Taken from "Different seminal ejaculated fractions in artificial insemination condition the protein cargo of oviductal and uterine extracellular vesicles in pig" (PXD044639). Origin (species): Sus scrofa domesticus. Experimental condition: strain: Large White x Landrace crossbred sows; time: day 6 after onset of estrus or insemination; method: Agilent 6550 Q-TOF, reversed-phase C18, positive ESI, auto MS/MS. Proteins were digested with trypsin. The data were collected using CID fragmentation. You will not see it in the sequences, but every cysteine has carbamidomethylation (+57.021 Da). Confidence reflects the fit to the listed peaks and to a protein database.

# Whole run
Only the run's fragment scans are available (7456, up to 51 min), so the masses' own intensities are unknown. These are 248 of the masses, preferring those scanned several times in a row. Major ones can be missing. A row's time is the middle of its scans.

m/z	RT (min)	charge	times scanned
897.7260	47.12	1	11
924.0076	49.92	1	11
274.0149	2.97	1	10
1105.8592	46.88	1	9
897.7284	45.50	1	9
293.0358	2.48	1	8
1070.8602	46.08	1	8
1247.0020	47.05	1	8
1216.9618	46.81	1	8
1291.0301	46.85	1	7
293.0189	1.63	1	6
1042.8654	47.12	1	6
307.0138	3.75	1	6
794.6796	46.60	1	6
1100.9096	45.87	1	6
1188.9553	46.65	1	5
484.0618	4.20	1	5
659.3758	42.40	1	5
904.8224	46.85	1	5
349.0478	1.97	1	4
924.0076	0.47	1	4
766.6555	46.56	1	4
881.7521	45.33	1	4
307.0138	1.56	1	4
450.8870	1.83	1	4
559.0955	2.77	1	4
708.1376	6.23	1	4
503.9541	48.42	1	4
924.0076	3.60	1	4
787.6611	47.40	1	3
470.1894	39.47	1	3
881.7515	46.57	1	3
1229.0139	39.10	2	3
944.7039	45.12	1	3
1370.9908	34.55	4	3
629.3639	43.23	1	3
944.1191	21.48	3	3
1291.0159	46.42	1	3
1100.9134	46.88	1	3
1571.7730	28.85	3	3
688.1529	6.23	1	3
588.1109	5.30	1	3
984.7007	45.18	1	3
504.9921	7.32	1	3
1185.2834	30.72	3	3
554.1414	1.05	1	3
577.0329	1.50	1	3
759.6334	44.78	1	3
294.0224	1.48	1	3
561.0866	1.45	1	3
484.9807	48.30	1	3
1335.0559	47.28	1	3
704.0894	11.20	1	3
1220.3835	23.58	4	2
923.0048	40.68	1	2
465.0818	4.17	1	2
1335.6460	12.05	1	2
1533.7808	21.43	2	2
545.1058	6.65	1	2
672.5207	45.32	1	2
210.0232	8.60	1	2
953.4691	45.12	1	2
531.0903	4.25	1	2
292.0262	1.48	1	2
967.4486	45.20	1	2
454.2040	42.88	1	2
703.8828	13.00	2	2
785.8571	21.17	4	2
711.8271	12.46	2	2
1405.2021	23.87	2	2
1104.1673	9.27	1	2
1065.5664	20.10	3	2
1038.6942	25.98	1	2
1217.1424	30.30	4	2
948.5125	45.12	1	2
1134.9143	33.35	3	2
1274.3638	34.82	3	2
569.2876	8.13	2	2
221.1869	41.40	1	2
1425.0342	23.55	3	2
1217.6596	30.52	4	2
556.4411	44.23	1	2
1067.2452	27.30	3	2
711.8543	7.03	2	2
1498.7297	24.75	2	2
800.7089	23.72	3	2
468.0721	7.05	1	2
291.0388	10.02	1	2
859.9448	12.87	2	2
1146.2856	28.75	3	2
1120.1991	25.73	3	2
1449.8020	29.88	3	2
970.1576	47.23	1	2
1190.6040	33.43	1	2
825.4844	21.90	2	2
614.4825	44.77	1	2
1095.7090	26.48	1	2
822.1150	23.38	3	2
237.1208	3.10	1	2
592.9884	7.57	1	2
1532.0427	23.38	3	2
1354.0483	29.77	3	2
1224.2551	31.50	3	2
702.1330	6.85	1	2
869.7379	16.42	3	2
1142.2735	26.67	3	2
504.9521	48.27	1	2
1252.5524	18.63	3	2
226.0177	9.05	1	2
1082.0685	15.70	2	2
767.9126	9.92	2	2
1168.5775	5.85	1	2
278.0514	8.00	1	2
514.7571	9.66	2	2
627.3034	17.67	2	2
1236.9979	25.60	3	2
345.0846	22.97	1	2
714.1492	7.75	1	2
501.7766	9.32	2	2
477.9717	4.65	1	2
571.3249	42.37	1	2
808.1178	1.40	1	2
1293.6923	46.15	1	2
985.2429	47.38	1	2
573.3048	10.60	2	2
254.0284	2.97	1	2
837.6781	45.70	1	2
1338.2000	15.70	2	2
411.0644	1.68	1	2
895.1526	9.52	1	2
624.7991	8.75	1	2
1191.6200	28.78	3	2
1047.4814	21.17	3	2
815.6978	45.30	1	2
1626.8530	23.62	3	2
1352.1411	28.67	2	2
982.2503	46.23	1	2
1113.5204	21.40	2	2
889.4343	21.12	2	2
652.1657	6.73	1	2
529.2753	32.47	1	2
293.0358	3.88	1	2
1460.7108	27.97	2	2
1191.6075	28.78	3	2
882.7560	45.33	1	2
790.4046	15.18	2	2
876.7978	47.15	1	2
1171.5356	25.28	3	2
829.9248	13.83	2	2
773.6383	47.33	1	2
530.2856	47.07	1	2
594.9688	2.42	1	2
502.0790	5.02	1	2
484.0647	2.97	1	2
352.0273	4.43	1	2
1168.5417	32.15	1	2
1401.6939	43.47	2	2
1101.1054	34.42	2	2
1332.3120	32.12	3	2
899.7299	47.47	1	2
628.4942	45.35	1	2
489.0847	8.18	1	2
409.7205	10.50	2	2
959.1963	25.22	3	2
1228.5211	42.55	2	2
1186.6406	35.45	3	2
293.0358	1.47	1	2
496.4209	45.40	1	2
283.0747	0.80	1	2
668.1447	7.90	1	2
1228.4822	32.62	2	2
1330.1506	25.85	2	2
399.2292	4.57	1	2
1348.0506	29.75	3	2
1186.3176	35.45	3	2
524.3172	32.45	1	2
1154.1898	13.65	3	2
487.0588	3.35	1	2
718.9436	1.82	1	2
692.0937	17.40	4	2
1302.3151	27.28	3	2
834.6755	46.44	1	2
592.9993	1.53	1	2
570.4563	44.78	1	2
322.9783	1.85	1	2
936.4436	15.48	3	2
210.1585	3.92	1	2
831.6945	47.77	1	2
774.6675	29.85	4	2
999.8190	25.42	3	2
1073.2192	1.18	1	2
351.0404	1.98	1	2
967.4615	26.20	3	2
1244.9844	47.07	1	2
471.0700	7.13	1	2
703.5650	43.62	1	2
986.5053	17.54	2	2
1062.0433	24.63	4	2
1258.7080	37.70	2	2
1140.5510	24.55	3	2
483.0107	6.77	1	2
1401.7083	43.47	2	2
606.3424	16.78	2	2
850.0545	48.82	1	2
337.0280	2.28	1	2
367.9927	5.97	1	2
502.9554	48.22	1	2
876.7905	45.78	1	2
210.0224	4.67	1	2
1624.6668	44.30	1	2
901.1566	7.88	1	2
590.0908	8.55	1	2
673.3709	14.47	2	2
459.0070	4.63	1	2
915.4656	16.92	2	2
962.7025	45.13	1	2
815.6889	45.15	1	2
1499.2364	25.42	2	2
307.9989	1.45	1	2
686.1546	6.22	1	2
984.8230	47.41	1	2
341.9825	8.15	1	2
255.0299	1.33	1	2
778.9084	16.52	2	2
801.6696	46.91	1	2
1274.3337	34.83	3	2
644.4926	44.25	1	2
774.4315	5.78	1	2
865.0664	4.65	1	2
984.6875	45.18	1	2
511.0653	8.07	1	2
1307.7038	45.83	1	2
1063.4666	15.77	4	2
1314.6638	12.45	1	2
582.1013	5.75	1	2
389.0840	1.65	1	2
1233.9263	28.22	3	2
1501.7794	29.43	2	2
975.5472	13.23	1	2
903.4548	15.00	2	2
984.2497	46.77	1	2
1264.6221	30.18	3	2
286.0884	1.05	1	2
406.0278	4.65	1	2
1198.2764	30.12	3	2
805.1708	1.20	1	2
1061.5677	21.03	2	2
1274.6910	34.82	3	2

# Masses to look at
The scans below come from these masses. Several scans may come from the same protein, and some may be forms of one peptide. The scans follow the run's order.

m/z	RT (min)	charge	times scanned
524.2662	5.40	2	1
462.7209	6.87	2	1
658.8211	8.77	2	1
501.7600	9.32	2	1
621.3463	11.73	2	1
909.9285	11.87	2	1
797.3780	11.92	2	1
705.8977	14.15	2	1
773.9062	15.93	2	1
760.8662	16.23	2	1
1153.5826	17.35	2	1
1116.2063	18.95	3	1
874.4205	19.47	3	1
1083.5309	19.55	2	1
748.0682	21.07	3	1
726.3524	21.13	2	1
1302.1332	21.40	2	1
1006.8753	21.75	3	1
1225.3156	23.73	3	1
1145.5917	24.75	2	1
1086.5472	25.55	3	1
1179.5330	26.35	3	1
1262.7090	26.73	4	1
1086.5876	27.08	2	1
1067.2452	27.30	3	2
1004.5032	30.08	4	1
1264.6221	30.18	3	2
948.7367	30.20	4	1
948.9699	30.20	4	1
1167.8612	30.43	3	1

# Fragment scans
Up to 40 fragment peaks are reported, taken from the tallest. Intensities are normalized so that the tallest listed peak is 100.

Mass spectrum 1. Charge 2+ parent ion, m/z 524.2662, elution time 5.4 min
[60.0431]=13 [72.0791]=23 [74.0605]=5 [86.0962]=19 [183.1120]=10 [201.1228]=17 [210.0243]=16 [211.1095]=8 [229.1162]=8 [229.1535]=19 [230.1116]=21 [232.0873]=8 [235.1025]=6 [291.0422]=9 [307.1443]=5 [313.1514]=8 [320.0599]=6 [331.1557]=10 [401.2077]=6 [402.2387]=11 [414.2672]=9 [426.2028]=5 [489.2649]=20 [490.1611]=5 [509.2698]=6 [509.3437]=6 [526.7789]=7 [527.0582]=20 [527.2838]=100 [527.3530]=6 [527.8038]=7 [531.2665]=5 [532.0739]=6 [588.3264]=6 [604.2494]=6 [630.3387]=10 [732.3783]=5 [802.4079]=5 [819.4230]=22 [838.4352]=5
Ranked matches:
1) EVSGSVSPGTK (confidence 99%)
Fragment assignments: 60.04 -> imm. S, 72.08 -> imm. V, 74.06 -> imm. T, 201.12 -> a2, 211.11 -> b2-H2O, 229.12 -> b2, 401.21 -> y9-H2O^2+, 402.24 -> y4, 489.26 -> y5, 588.33 -> y6, 732.38 -> y8, 802.41 -> y9-NH3, 819.42 -> y9

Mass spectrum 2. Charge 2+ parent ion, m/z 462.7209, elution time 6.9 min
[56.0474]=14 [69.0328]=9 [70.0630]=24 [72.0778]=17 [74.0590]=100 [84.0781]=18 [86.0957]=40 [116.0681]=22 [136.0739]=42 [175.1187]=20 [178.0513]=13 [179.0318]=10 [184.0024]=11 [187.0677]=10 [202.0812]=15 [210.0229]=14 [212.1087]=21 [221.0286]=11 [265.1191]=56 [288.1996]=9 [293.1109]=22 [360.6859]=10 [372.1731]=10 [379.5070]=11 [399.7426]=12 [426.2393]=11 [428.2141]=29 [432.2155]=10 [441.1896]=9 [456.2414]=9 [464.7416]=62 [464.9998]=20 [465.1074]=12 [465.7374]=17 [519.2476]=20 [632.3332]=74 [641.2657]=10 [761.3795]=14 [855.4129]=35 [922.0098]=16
Ranked matches:
1) YEISEQR (confidence 98%)
Fragment assignments: 86.10 -> imm. L/I, 136.07 -> imm. Y, 175.12 -> y1, 265.12 -> a2, 293.11 -> b2, 432.22 -> y3, 519.25 -> y4, 632.33 -> y5, 761.38 -> y6

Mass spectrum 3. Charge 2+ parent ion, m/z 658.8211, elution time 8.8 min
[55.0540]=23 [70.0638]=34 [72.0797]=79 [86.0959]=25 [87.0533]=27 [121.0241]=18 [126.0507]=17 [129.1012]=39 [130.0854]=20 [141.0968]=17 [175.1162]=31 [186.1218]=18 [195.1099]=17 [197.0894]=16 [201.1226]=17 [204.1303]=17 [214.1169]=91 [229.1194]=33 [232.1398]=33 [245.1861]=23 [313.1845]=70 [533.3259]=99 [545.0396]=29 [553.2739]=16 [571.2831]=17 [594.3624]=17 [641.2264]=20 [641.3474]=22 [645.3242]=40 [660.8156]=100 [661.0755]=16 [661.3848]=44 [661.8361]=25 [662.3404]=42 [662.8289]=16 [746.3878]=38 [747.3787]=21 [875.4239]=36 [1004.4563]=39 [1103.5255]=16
Ranked matches:
1) VNVEETGGEAVGR (confidence 99%)
Fragment assignments: 72.08 -> imm. V, 87.05 -> imm. N, 175.12 -> y1, 186.12 -> a2, 197.09 -> b2-NH3, 214.12 -> b2, 232.14 -> y2, 313.18 -> b3, 571.28 -> b5, 645.32 -> y7, 746.39 -> y8, 875.42 -> y9, 1004.46 -> y10, 1103.53 -> y11

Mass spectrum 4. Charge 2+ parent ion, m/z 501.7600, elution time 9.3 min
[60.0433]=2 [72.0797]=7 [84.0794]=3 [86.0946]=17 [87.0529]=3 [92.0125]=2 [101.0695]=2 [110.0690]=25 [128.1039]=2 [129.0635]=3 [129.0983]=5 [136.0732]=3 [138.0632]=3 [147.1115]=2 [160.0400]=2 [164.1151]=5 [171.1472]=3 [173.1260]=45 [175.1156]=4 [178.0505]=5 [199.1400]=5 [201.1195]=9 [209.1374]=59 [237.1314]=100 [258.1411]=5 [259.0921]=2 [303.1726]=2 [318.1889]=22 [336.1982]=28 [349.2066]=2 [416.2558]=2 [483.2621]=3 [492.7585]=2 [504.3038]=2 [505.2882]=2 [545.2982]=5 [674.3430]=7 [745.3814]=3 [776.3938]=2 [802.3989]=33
Ranked matches:
1) SLGAEELQR (confidence 99%)
Fragment assignments: 60.04 -> a1, 86.09 -> imm. L/I, 101.07 -> imm. Q, 173.13 -> a2, 175.12 -> y1, 201.12 -> b2, 258.14 -> b3, 303.17 -> y2, 416.26 -> y3, 492.76 -> p-H2O^2+, 545.30 -> y4, 674.34 -> y5, 745.38 -> y6, 802.40 -> y7

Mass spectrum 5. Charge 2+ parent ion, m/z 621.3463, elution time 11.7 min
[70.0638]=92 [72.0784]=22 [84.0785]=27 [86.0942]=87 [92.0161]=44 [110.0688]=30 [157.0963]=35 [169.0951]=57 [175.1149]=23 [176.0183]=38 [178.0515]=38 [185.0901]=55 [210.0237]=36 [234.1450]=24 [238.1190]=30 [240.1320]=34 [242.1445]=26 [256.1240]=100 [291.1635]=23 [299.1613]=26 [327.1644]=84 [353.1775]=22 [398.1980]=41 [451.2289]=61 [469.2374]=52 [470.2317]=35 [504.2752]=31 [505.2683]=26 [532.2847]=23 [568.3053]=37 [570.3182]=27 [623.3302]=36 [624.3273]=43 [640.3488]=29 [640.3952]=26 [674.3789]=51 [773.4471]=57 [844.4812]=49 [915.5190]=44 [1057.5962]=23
Ranked matches:
1) SPAAAAVAVAAAGSK (confidence 99%)
Fragment assignments: 70.06 -> imm. P, 72.08 -> imm. V, 157.10 -> a2, 169.10 -> int PA, 185.09 -> b2, 234.15 -> y2, 238.12 -> b3-H2O, 240.13 -> int PAA, 256.12 -> b3, 291.16 -> y3, 327.16 -> b4, 398.20 -> b5, 451.23 -> b6-H2O, 469.24 -> b6, 504.28 -> y6, 568.31 -> b7, 674.38 -> y8, 773.45 -> y9, 844.48 -> y10, 915.52 -> y11, 1057.60 -> y13

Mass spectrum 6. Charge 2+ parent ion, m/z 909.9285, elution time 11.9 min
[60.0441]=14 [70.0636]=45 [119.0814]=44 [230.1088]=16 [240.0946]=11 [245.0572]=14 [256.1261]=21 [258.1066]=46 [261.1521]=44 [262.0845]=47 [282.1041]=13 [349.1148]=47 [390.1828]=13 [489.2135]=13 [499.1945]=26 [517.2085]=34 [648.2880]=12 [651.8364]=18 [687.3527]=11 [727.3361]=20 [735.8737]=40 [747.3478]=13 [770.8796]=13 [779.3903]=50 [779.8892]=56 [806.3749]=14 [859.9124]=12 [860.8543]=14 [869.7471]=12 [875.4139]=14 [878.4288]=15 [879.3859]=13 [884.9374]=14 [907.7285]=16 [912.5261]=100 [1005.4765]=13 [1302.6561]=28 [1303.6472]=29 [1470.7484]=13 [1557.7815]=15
Ranked matches:
1) TCSPAPLSQASTDLENK (confidence 99%)
Fragment assignments: 60.04 -> imm. S, 70.06 -> imm. P, 261.15 -> y2, 262.08 -> b2, 349.11 -> b3, 489.21 -> a5, 499.19 -> b5-H2O, 517.21 -> b5, 651.84 -> y12^2+, 687.35 -> y13^2+, 727.34 -> b7, 735.87 -> y14^2+, 770.88 -> y15-NH3^2+, 779.39 -> y15^2+, 779.89 -> y15^2+ isotope, 806.37 -> y7, 1005.48 -> y9, 1302.66 -> y12, 1470.75 -> y14, 1557.78 -> y15

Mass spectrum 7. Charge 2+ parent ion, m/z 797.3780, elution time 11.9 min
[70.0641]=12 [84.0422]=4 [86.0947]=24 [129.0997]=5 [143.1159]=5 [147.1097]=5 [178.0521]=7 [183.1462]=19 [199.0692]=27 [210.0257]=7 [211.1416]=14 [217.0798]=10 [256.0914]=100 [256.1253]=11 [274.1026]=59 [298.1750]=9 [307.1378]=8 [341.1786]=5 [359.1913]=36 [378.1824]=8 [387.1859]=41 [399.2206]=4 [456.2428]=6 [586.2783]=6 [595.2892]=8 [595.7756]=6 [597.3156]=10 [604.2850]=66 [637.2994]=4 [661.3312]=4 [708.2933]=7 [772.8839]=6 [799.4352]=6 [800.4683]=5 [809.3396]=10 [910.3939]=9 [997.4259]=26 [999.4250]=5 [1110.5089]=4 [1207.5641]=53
Ranked matches:
1) DTGLPLSTTSNEACK (confidence 99%)
Fragment assignments: 70.06 -> imm. P, 86.09 -> imm. L/I, 199.07 -> b2-H2O, 211.14 -> int LP, 217.08 -> b2, 256.09 -> b3-H2O, 274.10 -> b3, 298.18 -> int PLS, 307.14 -> y2, 359.19 -> a4, 378.18 -> y3, 387.19 -> b4, 399.22 -> int PLST, 595.29 -> y11-H2O^2+, 595.78 -> y11-NH3^2+, 597.32 -> b6, 604.29 -> y11^2+, 708.29 -> y6, 809.34 -> y7, 910.39 -> y8, 997.43 -> y9, 1110.51 -> y10, 1207.56 -> y11

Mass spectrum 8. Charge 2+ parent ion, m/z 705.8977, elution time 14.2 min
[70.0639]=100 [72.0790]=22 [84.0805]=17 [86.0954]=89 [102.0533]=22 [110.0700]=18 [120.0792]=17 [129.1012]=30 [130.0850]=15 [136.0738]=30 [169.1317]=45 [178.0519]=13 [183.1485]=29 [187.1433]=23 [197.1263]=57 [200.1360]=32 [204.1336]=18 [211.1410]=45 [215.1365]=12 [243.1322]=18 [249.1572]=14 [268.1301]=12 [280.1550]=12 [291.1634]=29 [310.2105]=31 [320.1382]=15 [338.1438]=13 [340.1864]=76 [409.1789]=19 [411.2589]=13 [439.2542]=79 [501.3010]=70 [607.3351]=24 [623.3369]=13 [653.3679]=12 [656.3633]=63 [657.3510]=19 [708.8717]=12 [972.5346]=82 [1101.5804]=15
Ranked matches:
1) VPLEPSTSVPLSGK (confidence 99%)
Fragment assignments: 70.06 -> imm. P, 72.08 -> imm. V, 84.08 -> imm. K-NH3, 86.10 -> imm. L/I, 102.05 -> imm. E, 129.10 -> y1-H2O, 130.09 -> y1-NH3, 169.13 -> a2, 197.13 -> b2, 204.13 -> y2, 215.14 -> int LE-CO, 243.13 -> int LE, 291.16 -> y3, 310.21 -> b3, 340.19 -> int PLE, 411.26 -> a4, 439.25 -> b4, 501.30 -> y5, 623.34 -> b6, 656.36 -> y13^2+, 972.53 -> y10, 1101.58 -> y11

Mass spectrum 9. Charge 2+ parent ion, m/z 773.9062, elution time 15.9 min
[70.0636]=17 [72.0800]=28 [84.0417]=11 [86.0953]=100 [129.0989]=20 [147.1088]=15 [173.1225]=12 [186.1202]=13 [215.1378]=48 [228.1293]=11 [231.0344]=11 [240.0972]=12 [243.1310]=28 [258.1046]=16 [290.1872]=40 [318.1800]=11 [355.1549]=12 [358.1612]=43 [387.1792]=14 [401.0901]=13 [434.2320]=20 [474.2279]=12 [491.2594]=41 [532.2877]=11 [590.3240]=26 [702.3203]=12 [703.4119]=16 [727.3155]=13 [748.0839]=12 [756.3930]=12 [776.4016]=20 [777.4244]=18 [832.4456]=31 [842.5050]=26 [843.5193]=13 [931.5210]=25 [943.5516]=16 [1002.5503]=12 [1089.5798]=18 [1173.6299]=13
Ranked matches:
1) IEDVSAVEIVGGTTR with an M+1 precursor (confidence 99%)
Fragment assignments: 72.08 -> imm. V, 86.10 -> imm. L/I, 215.14 -> a2, 243.13 -> b2, 358.16 -> b3, 434.23 -> y4, 474.23 -> y5-NH3, 491.26 -> y5, 590.32 -> y6, 703.41 -> y7, 832.45 -> y8, 931.52 -> y9, 1002.55 -> y10, 1089.58 -> y11

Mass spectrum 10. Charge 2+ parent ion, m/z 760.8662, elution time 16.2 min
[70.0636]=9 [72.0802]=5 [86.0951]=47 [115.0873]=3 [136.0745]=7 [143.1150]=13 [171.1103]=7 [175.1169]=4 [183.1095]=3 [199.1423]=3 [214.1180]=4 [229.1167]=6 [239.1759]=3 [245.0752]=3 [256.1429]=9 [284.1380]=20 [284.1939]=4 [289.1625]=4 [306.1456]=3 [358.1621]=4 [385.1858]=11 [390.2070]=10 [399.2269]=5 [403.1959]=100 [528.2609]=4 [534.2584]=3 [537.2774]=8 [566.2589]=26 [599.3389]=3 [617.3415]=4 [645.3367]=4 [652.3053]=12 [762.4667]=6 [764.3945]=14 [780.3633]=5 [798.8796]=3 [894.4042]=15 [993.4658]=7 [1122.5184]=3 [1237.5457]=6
Ranked matches:
1) GLIDEVNQDFTNR (confidence 99%)
Fragment assignments: 72.08 -> imm. V, 86.10 -> imm. L/I, 171.11 -> b2, 175.12 -> y1, 284.19 -> b3, 289.16 -> y2, 358.16 -> int IDE, 390.21 -> y3, 399.23 -> b4, 528.26 -> b5, 537.28 -> y4, 652.31 -> y5, 780.36 -> y6, 894.40 -> y7, 993.47 -> y8, 1122.52 -> y9, 1237.55 -> y10

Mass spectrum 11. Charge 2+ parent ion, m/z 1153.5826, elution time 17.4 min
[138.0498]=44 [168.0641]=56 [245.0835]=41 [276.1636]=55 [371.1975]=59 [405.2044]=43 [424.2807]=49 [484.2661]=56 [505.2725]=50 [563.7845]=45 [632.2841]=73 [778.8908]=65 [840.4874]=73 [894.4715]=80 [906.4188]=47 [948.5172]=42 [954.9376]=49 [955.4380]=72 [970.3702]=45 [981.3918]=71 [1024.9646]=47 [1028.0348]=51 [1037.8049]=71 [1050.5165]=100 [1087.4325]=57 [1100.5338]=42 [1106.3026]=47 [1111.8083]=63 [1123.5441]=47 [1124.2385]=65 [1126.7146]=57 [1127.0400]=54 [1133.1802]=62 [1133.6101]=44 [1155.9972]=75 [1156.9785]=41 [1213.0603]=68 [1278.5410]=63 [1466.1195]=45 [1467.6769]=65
Ranked matches:
1) VAAEILEIADTSSGDKTSLETR (confidence 60%)
2) something else (confidence 40%)
Fragment assignments: 276.16 -> y2, 371.20 -> b4, 405.20 -> y3, 1467.68 -> y14

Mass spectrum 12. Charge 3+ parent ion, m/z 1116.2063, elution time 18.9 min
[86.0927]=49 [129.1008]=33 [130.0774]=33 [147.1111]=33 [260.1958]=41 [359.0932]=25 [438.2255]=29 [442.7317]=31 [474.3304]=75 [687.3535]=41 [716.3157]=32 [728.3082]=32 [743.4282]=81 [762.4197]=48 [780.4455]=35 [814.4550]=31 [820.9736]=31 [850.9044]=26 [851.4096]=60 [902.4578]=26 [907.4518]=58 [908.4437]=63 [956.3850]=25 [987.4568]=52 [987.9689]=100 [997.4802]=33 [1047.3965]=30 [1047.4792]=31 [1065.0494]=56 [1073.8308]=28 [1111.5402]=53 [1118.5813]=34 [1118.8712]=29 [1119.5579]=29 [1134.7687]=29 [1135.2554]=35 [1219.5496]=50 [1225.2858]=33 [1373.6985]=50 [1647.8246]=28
Ranked matches:
1) KPPDAGGCLHADPDLGVLCPTGCQLQDTLLK (confidence 90%)
Fragment assignments: 129.10 -> y1-H2O, 147.11 -> y1, 260.20 -> y2, 438.23 -> b4, 474.33 -> y4, 687.35 -> y12^2+, 716.32 -> b14^2+, 850.90 -> b17^2+, 907.45 -> b18^2+, 987.46 -> b19^2+, 1118.58 -> y9, 1219.55 -> b12, 1373.70 -> y12

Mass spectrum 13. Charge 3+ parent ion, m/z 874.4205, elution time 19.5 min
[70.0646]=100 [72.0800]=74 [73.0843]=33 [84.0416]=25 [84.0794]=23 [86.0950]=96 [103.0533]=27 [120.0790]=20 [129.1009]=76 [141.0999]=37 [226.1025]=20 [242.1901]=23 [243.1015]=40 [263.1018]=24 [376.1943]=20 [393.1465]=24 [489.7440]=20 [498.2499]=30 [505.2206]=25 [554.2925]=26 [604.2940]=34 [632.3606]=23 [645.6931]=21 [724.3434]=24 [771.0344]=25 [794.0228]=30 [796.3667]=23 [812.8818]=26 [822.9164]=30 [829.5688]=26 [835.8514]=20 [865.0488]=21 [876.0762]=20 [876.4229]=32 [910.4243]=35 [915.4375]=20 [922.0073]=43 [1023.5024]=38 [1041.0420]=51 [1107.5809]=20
Ranked matches:
1) QNPPTSGNVVIFDEVITNQEGAYK with an M+1 precursor (confidence 55%)
2) something else (confidence 45%)
Fragment assignments: 70.06 -> imm. P, 72.08 -> imm. V, 84.08 -> imm. K-NH3, 86.10 -> imm. L/I, 120.08 -> imm. F, 129.10 -> y1-H2O, 796.37 -> b8, 910.42 -> y8, 1023.50 -> y9, 1107.58 -> b11

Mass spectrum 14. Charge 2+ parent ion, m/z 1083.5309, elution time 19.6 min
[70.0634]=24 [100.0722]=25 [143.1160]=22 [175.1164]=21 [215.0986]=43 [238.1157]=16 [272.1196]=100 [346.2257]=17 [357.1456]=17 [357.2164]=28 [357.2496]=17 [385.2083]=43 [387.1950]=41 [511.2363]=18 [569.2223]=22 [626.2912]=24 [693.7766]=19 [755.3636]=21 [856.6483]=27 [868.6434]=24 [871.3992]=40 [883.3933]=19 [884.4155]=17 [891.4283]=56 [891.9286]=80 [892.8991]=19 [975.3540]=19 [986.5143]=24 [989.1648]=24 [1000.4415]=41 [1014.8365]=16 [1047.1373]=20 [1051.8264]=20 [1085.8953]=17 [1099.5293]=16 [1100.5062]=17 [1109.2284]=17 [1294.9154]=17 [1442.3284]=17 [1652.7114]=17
Ranked matches:
1) DVGLPLCQALVEAQNGNPDR (confidence 90%)
Fragment assignments: 70.06 -> imm. P, 175.12 -> y1, 215.10 -> b2, 272.12 -> b3, 385.21 -> b4, 387.20 -> y3, 755.36 -> b7, 871.40 -> y8, 891.43 -> y16^2+, 891.93 -> y16^2+ isotope, 1000.44 -> y9, 1099.53 -> y10

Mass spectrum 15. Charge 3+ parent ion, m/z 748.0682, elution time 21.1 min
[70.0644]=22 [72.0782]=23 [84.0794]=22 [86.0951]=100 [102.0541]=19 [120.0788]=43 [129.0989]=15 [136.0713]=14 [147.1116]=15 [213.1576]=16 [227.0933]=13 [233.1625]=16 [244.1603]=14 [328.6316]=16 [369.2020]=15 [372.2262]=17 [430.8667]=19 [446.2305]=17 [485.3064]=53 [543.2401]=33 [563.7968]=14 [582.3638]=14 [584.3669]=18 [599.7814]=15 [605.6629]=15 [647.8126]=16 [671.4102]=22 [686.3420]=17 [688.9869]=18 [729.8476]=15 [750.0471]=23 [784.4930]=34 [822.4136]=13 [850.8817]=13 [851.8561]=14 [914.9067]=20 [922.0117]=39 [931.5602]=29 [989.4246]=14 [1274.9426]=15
Ranked matches:
1) SEEVDKNGEPLLFLSVPQIK (confidence 90%)
Fragment assignments: 70.06 -> imm. P, 72.08 -> imm. V, 84.08 -> imm. K-NH3, 86.10 -> imm. L/I, 102.05 -> imm. E, 120.08 -> imm. F, 147.11 -> y1, 485.31 -> y4, 543.24 -> b10^2+, 584.37 -> y5, 599.78 -> b11^2+, 647.81 -> b12-NH3^2+, 671.41 -> y6, 729.85 -> b13^2+, 784.49 -> y7, 931.56 -> y8

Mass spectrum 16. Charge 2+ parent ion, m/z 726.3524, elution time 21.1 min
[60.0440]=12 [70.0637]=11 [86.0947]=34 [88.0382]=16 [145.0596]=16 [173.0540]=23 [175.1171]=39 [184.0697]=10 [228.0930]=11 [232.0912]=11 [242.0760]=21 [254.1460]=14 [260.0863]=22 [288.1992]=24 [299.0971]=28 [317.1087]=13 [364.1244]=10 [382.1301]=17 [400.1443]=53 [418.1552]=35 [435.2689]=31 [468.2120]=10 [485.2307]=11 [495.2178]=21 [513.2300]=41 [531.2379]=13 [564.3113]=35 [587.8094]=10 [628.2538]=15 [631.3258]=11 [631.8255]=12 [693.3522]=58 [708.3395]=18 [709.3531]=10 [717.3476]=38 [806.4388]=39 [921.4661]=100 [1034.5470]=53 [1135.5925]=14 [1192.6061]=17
Ranked matches:
1) DGSGTLDLEEFLR (confidence 99%)
Fragment assignments: 60.04 -> imm. S, 86.09 -> imm. L/I, 88.04 -> a1, 145.06 -> a2, 173.05 -> b2, 175.12 -> y1, 232.09 -> a3, 242.08 -> b3-H2O, 260.09 -> b3, 288.20 -> y2, 299.10 -> b4-H2O, 317.11 -> b4, 400.14 -> b5-H2O, 418.16 -> b5, 435.27 -> y3, 513.23 -> b6-H2O, 531.24 -> b6, 564.31 -> y4, 587.81 -> y10-H2O^2+, 628.25 -> b7-H2O, 631.33 -> y11-H2O^2+, 631.83 -> y11-H2O^2+ isotope, 693.35 -> y5, 717.35 -> p-H2O^2+, 806.44 -> y6, 921.47 -> y7, 1034.55 -> y8, 1135.59 -> y9, 1192.61 -> y10

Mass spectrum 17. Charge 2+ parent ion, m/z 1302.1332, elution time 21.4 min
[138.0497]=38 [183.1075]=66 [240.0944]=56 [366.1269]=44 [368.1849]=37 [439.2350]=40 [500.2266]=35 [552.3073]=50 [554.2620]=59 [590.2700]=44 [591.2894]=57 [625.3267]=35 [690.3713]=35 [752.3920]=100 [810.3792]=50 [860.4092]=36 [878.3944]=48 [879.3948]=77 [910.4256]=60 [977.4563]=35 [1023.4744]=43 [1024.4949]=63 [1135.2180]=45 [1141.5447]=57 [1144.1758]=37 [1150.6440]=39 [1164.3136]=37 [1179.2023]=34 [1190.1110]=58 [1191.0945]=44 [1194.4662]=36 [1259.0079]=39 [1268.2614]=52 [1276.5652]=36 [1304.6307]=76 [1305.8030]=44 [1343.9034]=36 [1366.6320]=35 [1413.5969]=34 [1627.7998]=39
Ranked matches:
1) (-17.03)-QNPPTSGNVVIFDEVITNQEGAYK (confidence 60%)
2) something else (confidence 40%)
Fragment assignments: 878.39 -> b9, 910.43 -> y8, 977.46 -> b10, 1366.63 -> y12

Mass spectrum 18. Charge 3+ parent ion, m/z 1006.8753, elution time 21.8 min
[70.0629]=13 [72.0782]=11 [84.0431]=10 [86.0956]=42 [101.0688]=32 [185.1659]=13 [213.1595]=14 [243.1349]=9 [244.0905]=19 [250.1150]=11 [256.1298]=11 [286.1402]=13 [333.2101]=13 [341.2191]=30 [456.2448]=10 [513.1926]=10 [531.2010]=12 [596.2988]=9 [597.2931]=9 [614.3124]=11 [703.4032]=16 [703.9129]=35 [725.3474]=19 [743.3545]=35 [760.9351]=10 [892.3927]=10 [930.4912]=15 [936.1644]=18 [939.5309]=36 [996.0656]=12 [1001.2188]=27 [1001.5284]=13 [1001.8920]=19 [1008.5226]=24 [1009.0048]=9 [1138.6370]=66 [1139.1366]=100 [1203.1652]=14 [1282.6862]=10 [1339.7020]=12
Ranked matches:
1) LVQDGTEPSTLPFLDPNARPLVPEVSVK (confidence 90%)
Fragment assignments: 70.06 -> imm. P, 72.08 -> imm. V, 84.04 -> imm. E-H2O, 86.10 -> imm. L/I, 185.17 -> a2, 213.16 -> b2, 244.09 -> int QD, 286.14 -> int PST, 333.21 -> y3, 341.22 -> b3, 456.24 -> b4, 596.30 -> b6-H2O, 597.29 -> b6-NH3, 614.31 -> b6, 703.40 -> y13^2+, 725.35 -> b7-H2O, 743.35 -> b7, 760.94 -> y14^2+, 939.53 -> y17^2+, 996.07 -> y18^2+, 1001.22 -> p-NH3^3+, 1138.64 -> y21^2+, 1139.14 -> y21^2+ isotope, 1203.17 -> y22^2+, 1339.70 -> y25^2+

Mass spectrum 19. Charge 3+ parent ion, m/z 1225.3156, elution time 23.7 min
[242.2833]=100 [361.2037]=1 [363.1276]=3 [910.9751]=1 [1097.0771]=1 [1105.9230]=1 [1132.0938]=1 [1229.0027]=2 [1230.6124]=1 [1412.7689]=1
Ranked matches:
1) AAFALGGLGSGFASNKEELSALVAPAFAHTSQVLVDK (confidence 60%)
2) something else (confidence 40%)
Fragment assignments: 361.20 -> y3, 910.98 -> b19^2+, 1412.77 -> y13

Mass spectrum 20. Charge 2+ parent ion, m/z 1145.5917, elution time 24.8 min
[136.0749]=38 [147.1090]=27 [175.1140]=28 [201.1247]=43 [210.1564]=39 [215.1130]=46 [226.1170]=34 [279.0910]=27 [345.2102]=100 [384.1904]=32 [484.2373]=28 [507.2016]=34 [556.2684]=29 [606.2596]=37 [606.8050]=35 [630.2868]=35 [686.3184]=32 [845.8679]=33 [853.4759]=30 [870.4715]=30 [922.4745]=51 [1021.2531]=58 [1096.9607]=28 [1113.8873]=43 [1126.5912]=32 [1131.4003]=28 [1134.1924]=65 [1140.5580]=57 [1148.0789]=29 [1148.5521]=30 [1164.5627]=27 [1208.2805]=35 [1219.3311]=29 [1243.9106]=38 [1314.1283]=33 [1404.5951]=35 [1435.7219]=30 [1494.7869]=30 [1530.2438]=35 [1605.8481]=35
Ranked matches:
1) EQLENALGAISLEFESTLPTK (confidence 60%)
2) something else (confidence 40%)
Fragment assignments: 345.21 -> y3, 922.47 -> y8, 1126.59 -> b11, 1605.85 -> y15

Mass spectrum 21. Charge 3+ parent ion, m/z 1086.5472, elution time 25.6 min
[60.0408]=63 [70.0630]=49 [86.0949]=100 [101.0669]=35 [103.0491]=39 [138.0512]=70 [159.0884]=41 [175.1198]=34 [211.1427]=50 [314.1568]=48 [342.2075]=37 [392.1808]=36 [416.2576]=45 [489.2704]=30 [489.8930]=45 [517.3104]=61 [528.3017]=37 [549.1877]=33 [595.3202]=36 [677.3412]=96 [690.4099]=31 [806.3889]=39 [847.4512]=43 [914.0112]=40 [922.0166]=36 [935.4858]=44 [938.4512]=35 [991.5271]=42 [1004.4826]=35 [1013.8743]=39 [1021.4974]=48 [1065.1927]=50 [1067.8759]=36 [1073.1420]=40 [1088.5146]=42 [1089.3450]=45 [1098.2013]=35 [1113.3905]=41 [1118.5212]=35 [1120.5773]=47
Ranked matches:
1) VQDSGSFIACGSQLGTATLLEVSSGLCTLQR with an M+2 precursor (confidence 55%)
2) something else (confidence 45%)
Fragment assignments: 86.09 -> imm. L/I, 175.12 -> y1, 416.26 -> y3, 517.31 -> y4, 677.34 -> y5, 847.45 -> y7, 1004.48 -> y9-NH3, 1021.50 -> y9, 1120.58 -> y10

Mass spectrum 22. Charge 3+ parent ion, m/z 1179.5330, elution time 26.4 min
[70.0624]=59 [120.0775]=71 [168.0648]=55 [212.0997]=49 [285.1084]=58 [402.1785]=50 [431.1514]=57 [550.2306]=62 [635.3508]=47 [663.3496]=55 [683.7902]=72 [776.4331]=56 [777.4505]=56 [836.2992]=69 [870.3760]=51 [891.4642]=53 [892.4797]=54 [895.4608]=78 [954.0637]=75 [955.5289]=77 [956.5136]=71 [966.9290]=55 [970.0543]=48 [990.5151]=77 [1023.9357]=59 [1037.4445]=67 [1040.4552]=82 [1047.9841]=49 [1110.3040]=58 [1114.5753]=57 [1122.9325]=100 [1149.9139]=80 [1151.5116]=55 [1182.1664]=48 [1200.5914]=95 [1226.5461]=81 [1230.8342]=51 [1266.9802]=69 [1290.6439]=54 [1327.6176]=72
Ranked matches:
1) VFHEFFGGDNPFNEFFDAEGNEVDLNFGGLR (confidence 60%)
2) something else (confidence 40%)
Fragment assignments: 70.06 -> imm. P, 663.35 -> y6, 776.43 -> y7, 891.46 -> y8, 1023.94 -> b17^2+, 1290.64 -> y12

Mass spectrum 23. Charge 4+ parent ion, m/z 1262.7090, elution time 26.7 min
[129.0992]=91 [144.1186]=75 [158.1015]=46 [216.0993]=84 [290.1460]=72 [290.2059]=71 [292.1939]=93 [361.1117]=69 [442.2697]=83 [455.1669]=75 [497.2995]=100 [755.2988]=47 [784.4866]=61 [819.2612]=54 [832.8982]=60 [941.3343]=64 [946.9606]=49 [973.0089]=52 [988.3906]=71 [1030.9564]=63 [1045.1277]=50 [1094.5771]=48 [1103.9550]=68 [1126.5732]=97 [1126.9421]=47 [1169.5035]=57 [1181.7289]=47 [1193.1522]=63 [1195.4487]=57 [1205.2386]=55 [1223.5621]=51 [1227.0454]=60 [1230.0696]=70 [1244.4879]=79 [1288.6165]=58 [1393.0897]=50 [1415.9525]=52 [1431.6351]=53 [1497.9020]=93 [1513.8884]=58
Ranked matches: no peptide assigned

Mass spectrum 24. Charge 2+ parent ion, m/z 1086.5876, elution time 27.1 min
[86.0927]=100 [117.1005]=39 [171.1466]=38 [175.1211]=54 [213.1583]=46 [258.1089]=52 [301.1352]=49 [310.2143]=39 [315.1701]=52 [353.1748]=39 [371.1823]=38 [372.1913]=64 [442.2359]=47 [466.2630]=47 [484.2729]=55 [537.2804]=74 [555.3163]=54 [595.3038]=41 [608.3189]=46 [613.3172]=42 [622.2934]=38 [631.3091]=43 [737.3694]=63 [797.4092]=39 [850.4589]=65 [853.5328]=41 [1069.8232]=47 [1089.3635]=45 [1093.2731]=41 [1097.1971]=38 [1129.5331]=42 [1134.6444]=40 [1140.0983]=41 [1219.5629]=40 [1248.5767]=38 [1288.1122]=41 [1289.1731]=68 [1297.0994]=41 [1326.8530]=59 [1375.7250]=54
Ranked matches:
1) EQLLEALQNLGLLEAGSFAR (confidence 90%)
Fragment assignments: 175.12 -> y1, 258.11 -> b2, 466.26 -> b4-H2O, 484.27 -> b4, 537.28 -> y5, 595.30 -> b5-H2O, 608.32 -> y6, 613.32 -> b5, 737.37 -> y7, 1375.73 -> y13

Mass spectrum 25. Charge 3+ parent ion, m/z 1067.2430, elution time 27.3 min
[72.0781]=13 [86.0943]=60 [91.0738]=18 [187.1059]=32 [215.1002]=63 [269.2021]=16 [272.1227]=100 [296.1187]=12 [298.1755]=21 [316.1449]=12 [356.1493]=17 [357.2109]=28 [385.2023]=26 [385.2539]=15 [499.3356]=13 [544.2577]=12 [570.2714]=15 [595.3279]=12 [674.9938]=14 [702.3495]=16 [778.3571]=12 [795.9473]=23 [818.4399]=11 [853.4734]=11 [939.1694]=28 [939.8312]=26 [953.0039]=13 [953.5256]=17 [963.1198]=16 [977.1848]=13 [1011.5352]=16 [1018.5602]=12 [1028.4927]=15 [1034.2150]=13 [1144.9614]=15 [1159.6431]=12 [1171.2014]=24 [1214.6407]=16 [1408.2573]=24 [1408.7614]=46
Ranked matches:
1) DVGLPLCQALVEAQN(+0.98)GNPDRVVELLLPIR (confidence 40%)
2) something else (confidence 60%)
Fragment assignments: 72.08 -> imm. V, 86.09 -> imm. L/I, 187.11 -> a2, 215.10 -> b2, 272.12 -> b3, 357.21 -> a4, 385.20 -> b4, 385.25 -> y3, 853.47 -> y15^2+, 1214.64 -> y22-NH3^2+, 1408.26 -> y25^2+, 1408.76 -> y25^2+ isotope

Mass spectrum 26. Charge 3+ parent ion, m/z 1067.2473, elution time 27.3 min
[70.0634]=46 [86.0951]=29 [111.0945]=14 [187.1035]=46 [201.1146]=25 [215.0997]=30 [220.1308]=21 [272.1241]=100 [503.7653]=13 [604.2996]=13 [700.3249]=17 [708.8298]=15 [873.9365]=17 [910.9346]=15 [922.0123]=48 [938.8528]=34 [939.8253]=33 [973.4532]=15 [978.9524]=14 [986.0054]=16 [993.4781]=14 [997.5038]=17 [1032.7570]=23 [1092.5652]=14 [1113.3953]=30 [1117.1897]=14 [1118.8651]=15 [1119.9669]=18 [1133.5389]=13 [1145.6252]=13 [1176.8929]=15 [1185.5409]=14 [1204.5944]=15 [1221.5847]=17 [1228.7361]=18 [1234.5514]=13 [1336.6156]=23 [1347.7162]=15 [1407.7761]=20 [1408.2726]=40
Ranked matches: no reliable match

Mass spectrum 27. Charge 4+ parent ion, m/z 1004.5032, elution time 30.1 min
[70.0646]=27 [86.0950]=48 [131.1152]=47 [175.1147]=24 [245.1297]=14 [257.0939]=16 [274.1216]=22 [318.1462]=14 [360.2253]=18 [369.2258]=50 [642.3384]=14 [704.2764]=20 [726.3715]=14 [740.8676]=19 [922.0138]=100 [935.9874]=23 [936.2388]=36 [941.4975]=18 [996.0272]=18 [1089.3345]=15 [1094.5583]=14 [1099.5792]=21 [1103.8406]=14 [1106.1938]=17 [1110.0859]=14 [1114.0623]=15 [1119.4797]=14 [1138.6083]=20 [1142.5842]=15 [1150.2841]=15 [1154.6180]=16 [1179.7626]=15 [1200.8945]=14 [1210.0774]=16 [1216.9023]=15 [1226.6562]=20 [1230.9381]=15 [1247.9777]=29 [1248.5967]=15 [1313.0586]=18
Ranked matches:
1) LCPGGQLPFLLYGTEVHTDTNKIEEFLEAVLCPPR with an M+1 precursor (confidence 25%)
2) LCPGGQLPFLLYGTEVHTDTN(+0.98)KIEEFLEAVLCPPR (confidence 20%)
3) something else (confidence 55%)
Fragment assignments for the first candidate: 70.06 -> imm. P, 86.10 -> imm. L/I, 274.12 -> b2, 369.23 -> y3, 642.34 -> y5, 726.37 -> b7, 935.99 -> y33^4+, 936.24 -> y33^4+ isotope, 941.50 -> y8

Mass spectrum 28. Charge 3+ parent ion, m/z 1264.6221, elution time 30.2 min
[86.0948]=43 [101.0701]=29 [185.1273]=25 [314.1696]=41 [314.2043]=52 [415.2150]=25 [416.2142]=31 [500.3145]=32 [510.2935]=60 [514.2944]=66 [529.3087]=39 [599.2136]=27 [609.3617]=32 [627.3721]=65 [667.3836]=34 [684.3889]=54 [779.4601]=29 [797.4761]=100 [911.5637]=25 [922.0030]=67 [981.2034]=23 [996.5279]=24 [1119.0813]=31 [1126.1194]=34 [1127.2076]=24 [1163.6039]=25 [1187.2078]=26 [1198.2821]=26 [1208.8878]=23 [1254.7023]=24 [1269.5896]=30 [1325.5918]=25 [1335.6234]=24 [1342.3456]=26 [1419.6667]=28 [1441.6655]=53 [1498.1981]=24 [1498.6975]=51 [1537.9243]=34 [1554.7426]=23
Ranked matches:
1) AIETLVGLLTDQPEEVLVNVVGALGECCQEHENR (confidence 60%)
2) something else (confidence 40%)
Fragment assignments: 86.09 -> imm. L/I, 101.07 -> imm. Q, 185.13 -> b2, 314.17 -> b3, 415.22 -> b4, 510.29 -> b5-H2O, 609.36 -> b6-H2O, 627.37 -> b6, 684.39 -> b7, 779.46 -> b8-H2O, 797.48 -> b8, 1254.70 -> b12, 1269.59 -> y22^2+, 1441.67 -> y25^2+, 1498.20 -> y26^2+, 1498.70 -> y26^2+ isotope, 1554.74 -> y27^2+

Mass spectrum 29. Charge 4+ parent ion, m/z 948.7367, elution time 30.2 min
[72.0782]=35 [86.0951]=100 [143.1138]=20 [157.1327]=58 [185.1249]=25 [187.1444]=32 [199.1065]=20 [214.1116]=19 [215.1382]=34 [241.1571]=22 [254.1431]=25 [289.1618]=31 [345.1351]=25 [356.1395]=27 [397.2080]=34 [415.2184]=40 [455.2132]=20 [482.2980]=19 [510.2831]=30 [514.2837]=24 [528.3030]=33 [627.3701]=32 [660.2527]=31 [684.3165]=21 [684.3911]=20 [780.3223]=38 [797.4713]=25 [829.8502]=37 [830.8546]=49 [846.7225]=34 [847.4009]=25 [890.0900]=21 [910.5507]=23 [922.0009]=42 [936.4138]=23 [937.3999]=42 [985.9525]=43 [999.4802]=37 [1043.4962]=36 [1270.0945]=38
Ranked matches:
1) AIETLVGLLTDQPEEVLVNVVGALGECCQEHENR (confidence 90%)
Fragment assignments: 72.08 -> imm. V, 86.10 -> imm. L/I, 157.13 -> a2, 185.12 -> b2, 187.14 -> int TL-CO, 215.14 -> int TL, 289.16 -> y2, 397.21 -> b4-H2O, 415.22 -> b4, 455.21 -> int PEEV, 510.28 -> b5-H2O, 528.30 -> b5, 627.37 -> b6, 684.32 -> y5, 684.39 -> b7, 780.32 -> y13^2+, 797.47 -> b8, 829.85 -> y14^2+, 846.72 -> y22^3+, 910.55 -> b9, 936.41 -> y16^2+, 985.95 -> y17^2+

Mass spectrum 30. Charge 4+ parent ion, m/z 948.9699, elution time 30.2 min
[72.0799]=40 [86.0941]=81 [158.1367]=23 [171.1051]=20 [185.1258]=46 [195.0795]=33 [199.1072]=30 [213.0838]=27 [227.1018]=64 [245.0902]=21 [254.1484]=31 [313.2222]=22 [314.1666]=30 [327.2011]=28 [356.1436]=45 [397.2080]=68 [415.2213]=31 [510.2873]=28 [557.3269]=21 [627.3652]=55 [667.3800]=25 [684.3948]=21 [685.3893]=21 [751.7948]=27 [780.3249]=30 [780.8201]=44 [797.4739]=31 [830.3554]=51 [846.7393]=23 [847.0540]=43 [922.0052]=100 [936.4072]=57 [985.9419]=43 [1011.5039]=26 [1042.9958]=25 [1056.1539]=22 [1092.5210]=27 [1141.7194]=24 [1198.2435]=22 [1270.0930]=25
Ranked matches:
1) AIETLVGLLTDQPEEVLVNVVGALGECCQEHENR with an M+1 precursor (confidence 80%)
2) AIETLVGLLTDQ(+0.98)PEEVLVNVVGALGECCQEHENR (confidence 5%)
3) something else (confidence 15%)
Fragment assignments for the first candidate: 72.08 -> imm. V, 86.09 -> imm. L/I, 185.13 -> b2, 199.11 -> int PE-CO, 227.10 -> int PE, 314.17 -> b3, 327.20 -> int LVN, 356.14 -> int PEE, 397.21 -> b4-H2O, 415.22 -> b4, 510.29 -> b5-H2O, 627.37 -> b6, 684.39 -> b7, 751.79 -> y12^2+, 780.32 -> y13^2+, 780.82 -> y13^2+ isotope, 797.47 -> b8, 846.74 -> y22^3+, 936.41 -> y16^2+, 985.94 -> y17^2+

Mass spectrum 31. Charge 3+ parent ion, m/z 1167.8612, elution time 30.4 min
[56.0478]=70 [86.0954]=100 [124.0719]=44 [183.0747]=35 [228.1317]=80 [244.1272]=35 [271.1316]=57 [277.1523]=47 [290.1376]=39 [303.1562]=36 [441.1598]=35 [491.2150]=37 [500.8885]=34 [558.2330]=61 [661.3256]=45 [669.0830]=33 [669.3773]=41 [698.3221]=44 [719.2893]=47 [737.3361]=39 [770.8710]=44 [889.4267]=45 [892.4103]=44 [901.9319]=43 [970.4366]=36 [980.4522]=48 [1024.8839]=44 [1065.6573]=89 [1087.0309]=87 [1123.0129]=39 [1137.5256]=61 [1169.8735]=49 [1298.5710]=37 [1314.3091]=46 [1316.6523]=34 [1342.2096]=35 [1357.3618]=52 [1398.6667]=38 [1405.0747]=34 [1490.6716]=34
Ranked matches:
1) SAAATNLSFLYYLENEFAQASSYADLAVNSDR (confidence 60%)
2) something else (confidence 40%)
Fragment assignments: 86.10 -> imm. L/I, 491.22 -> y4, 661.33 -> y6, 889.43 -> y8, 970.44 -> y18-H2O^2+, 1398.67 -> b13-NH3

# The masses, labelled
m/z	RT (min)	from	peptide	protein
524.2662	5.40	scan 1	EVSGSVSPGTK	Fibrinogen alpha chain (A0A8D1JIP8)
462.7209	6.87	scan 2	YEISEQR	RPL6
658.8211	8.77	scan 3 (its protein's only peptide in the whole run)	VNVEETGGEAVGR	Hemoglobin subunit theta (P04246) (or a close relative) (rests on one peptide)
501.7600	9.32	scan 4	SLGAEELQR	CAPS
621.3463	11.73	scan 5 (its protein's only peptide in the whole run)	SPAAAAVAVAAAGSK	FERM, ARHGEF and pleckstrin domain-containing protein 1 (A0A8D2ACD7) (rests on one peptide)
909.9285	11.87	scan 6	TCSPAPLSQASTDLENK	TRIM25
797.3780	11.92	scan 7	DTGLPLSTTSNEACK	Tetratricopeptide repeat protein 38 (A0A8D0N9Z2)
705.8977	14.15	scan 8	VPLEPSTSVPLSGK	TRIM25
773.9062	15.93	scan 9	IEDVSAVEIVGGTTR with an M+1 precursor	Hsph1
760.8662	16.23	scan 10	GLIDEVNQDFTNR	Fibrinogen alpha chain (A0A8D1JIP8)
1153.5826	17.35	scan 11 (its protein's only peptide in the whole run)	VAAEILEIADTSSGDKTSLETR (uncertain)	Annexin (A0A8D0RSK3), if the peptide is right (rests on one peptide)
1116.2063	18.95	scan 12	KPPDAGGCLHADPDLGVLCPTGCQLQDTLLK	Fibrinogen beta chain (A0A8D0Z5X4)
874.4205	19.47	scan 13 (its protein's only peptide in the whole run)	QNPPTSGNVVIFDEVITNQEGAYK with an M+1 precursor (uncertain)	C1QA, if the peptide is right (rests on one peptide)
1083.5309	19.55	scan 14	DVGLPLCQALVEAQNGNPDR	Tetratricopeptide repeat protein 38 (A0A8D0N9Z2)
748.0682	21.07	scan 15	SEEVDKNGEPLLFLSVPQIK	ODAD2
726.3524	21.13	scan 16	DGSGTLDLEEFLR	CAPS
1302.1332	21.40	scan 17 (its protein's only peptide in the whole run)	(-17.03)-QNPPTSGNVVIFDEVITNQEGAYK (uncertain)	C1QA, if the peptide is right (rests on one peptide)
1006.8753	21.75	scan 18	LVQDGTEPSTLPFLDPNARPLVPEVSVK	Multifunctional protein CAD (A0A480YGC3)
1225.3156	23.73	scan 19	AAFALGGLGSGFASNKEELSALVAPAFAHTSQVLVDK (uncertain)	Multifunctional protein CAD (A0A480YGC3), if the peptide is right
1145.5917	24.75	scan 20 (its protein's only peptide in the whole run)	EQLENALGAISLEFESTLPTK (uncertain)	DNAI2, if the peptide is right (rests on one peptide)
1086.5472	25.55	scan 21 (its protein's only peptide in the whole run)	VQDSGSFIACGSQLGTATLLEVSSGLCTLQR with an M+2 precursor (uncertain)	DNAI2, if the peptide is right (rests on one peptide)
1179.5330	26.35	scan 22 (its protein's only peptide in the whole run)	VFHEFFGGDNPFNEFFDAEGNEVDLNFGGLR (uncertain)	DNAJB13, if the peptide is right (rests on one peptide)
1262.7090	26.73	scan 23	unlabelled	-
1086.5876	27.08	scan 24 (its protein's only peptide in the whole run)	EQLLEALQNLGLLEAGSFAR	U8 snoRNA-decapping enzyme (A0A480UGB7) (rests on one peptide)
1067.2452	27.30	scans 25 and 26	DVGLPLCQALVEAQN(+0.98)GNPDRVVELLLPIR (only a guess)	Tetratricopeptide repeat protein 38 (A0A8D0N9Z2), if the peptide is right
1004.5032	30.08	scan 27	LCPGGQLPFLLYGTEVHTDTNKIEEFLEAVLCPPR with an M+1 precursor (only a guess)	CLIC1, if the peptide is right
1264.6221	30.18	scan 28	AIETLVGLLTDQPEEVLVNVVGALGECCQEHENR (uncertain)	ODAD2, if the peptide is right
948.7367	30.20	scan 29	AIETLVGLLTDQPEEVLVNVVGALGECCQEHENR	ODAD2
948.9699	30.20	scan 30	AIETLVGLLTDQPEEVLVNVVGALGECCQEHENR with an M+1 precursor (uncertain)	ODAD2
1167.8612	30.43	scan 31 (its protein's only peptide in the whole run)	SAAATNLSFLYYLENEFAQASSYADLAVNSDR (uncertain)	Intraflagellar transport protein 88 homolog (A0A480YLN0), if the peptide is right (rests on one peptide)

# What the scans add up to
- Scans 1 and 10: 2 peptides of Fibrinogen alpha chain (A0A8D1JIP8). These scans cover residues 73-85 and 480-490 of its 923 residues.
- Scans 4 and 16: 2 peptides of Calcyphosin (CAPS, A0A8D0JQJ6). These scans cover residues 40-48 and 72-84 of its 220 residues.
- Scans 6 and 8: 2 peptides of E3 ubiquitin/ISG15 ligase TRIM25 (TRIM25, A0A8D0RB89). These scans cover residues 187-203 and 428-441 of its 647 residues.
- Scans 7 and 14: 2 peptides of Tetratricopeptide repeat protein 38 (A0A8D0N9Z2). These scans cover residues 36-50 and 395-414 of its 490 residues. Scan 25 may belong here too.
- Scans 15, 29 and 30: 2 peptides of Outer dynein arm-docking complex subunit 2 (ODAD2, A0A480NQN9). These scans cover residues 81-100 and 761-794 of its 1048 residues. Scan 28 may belong here too.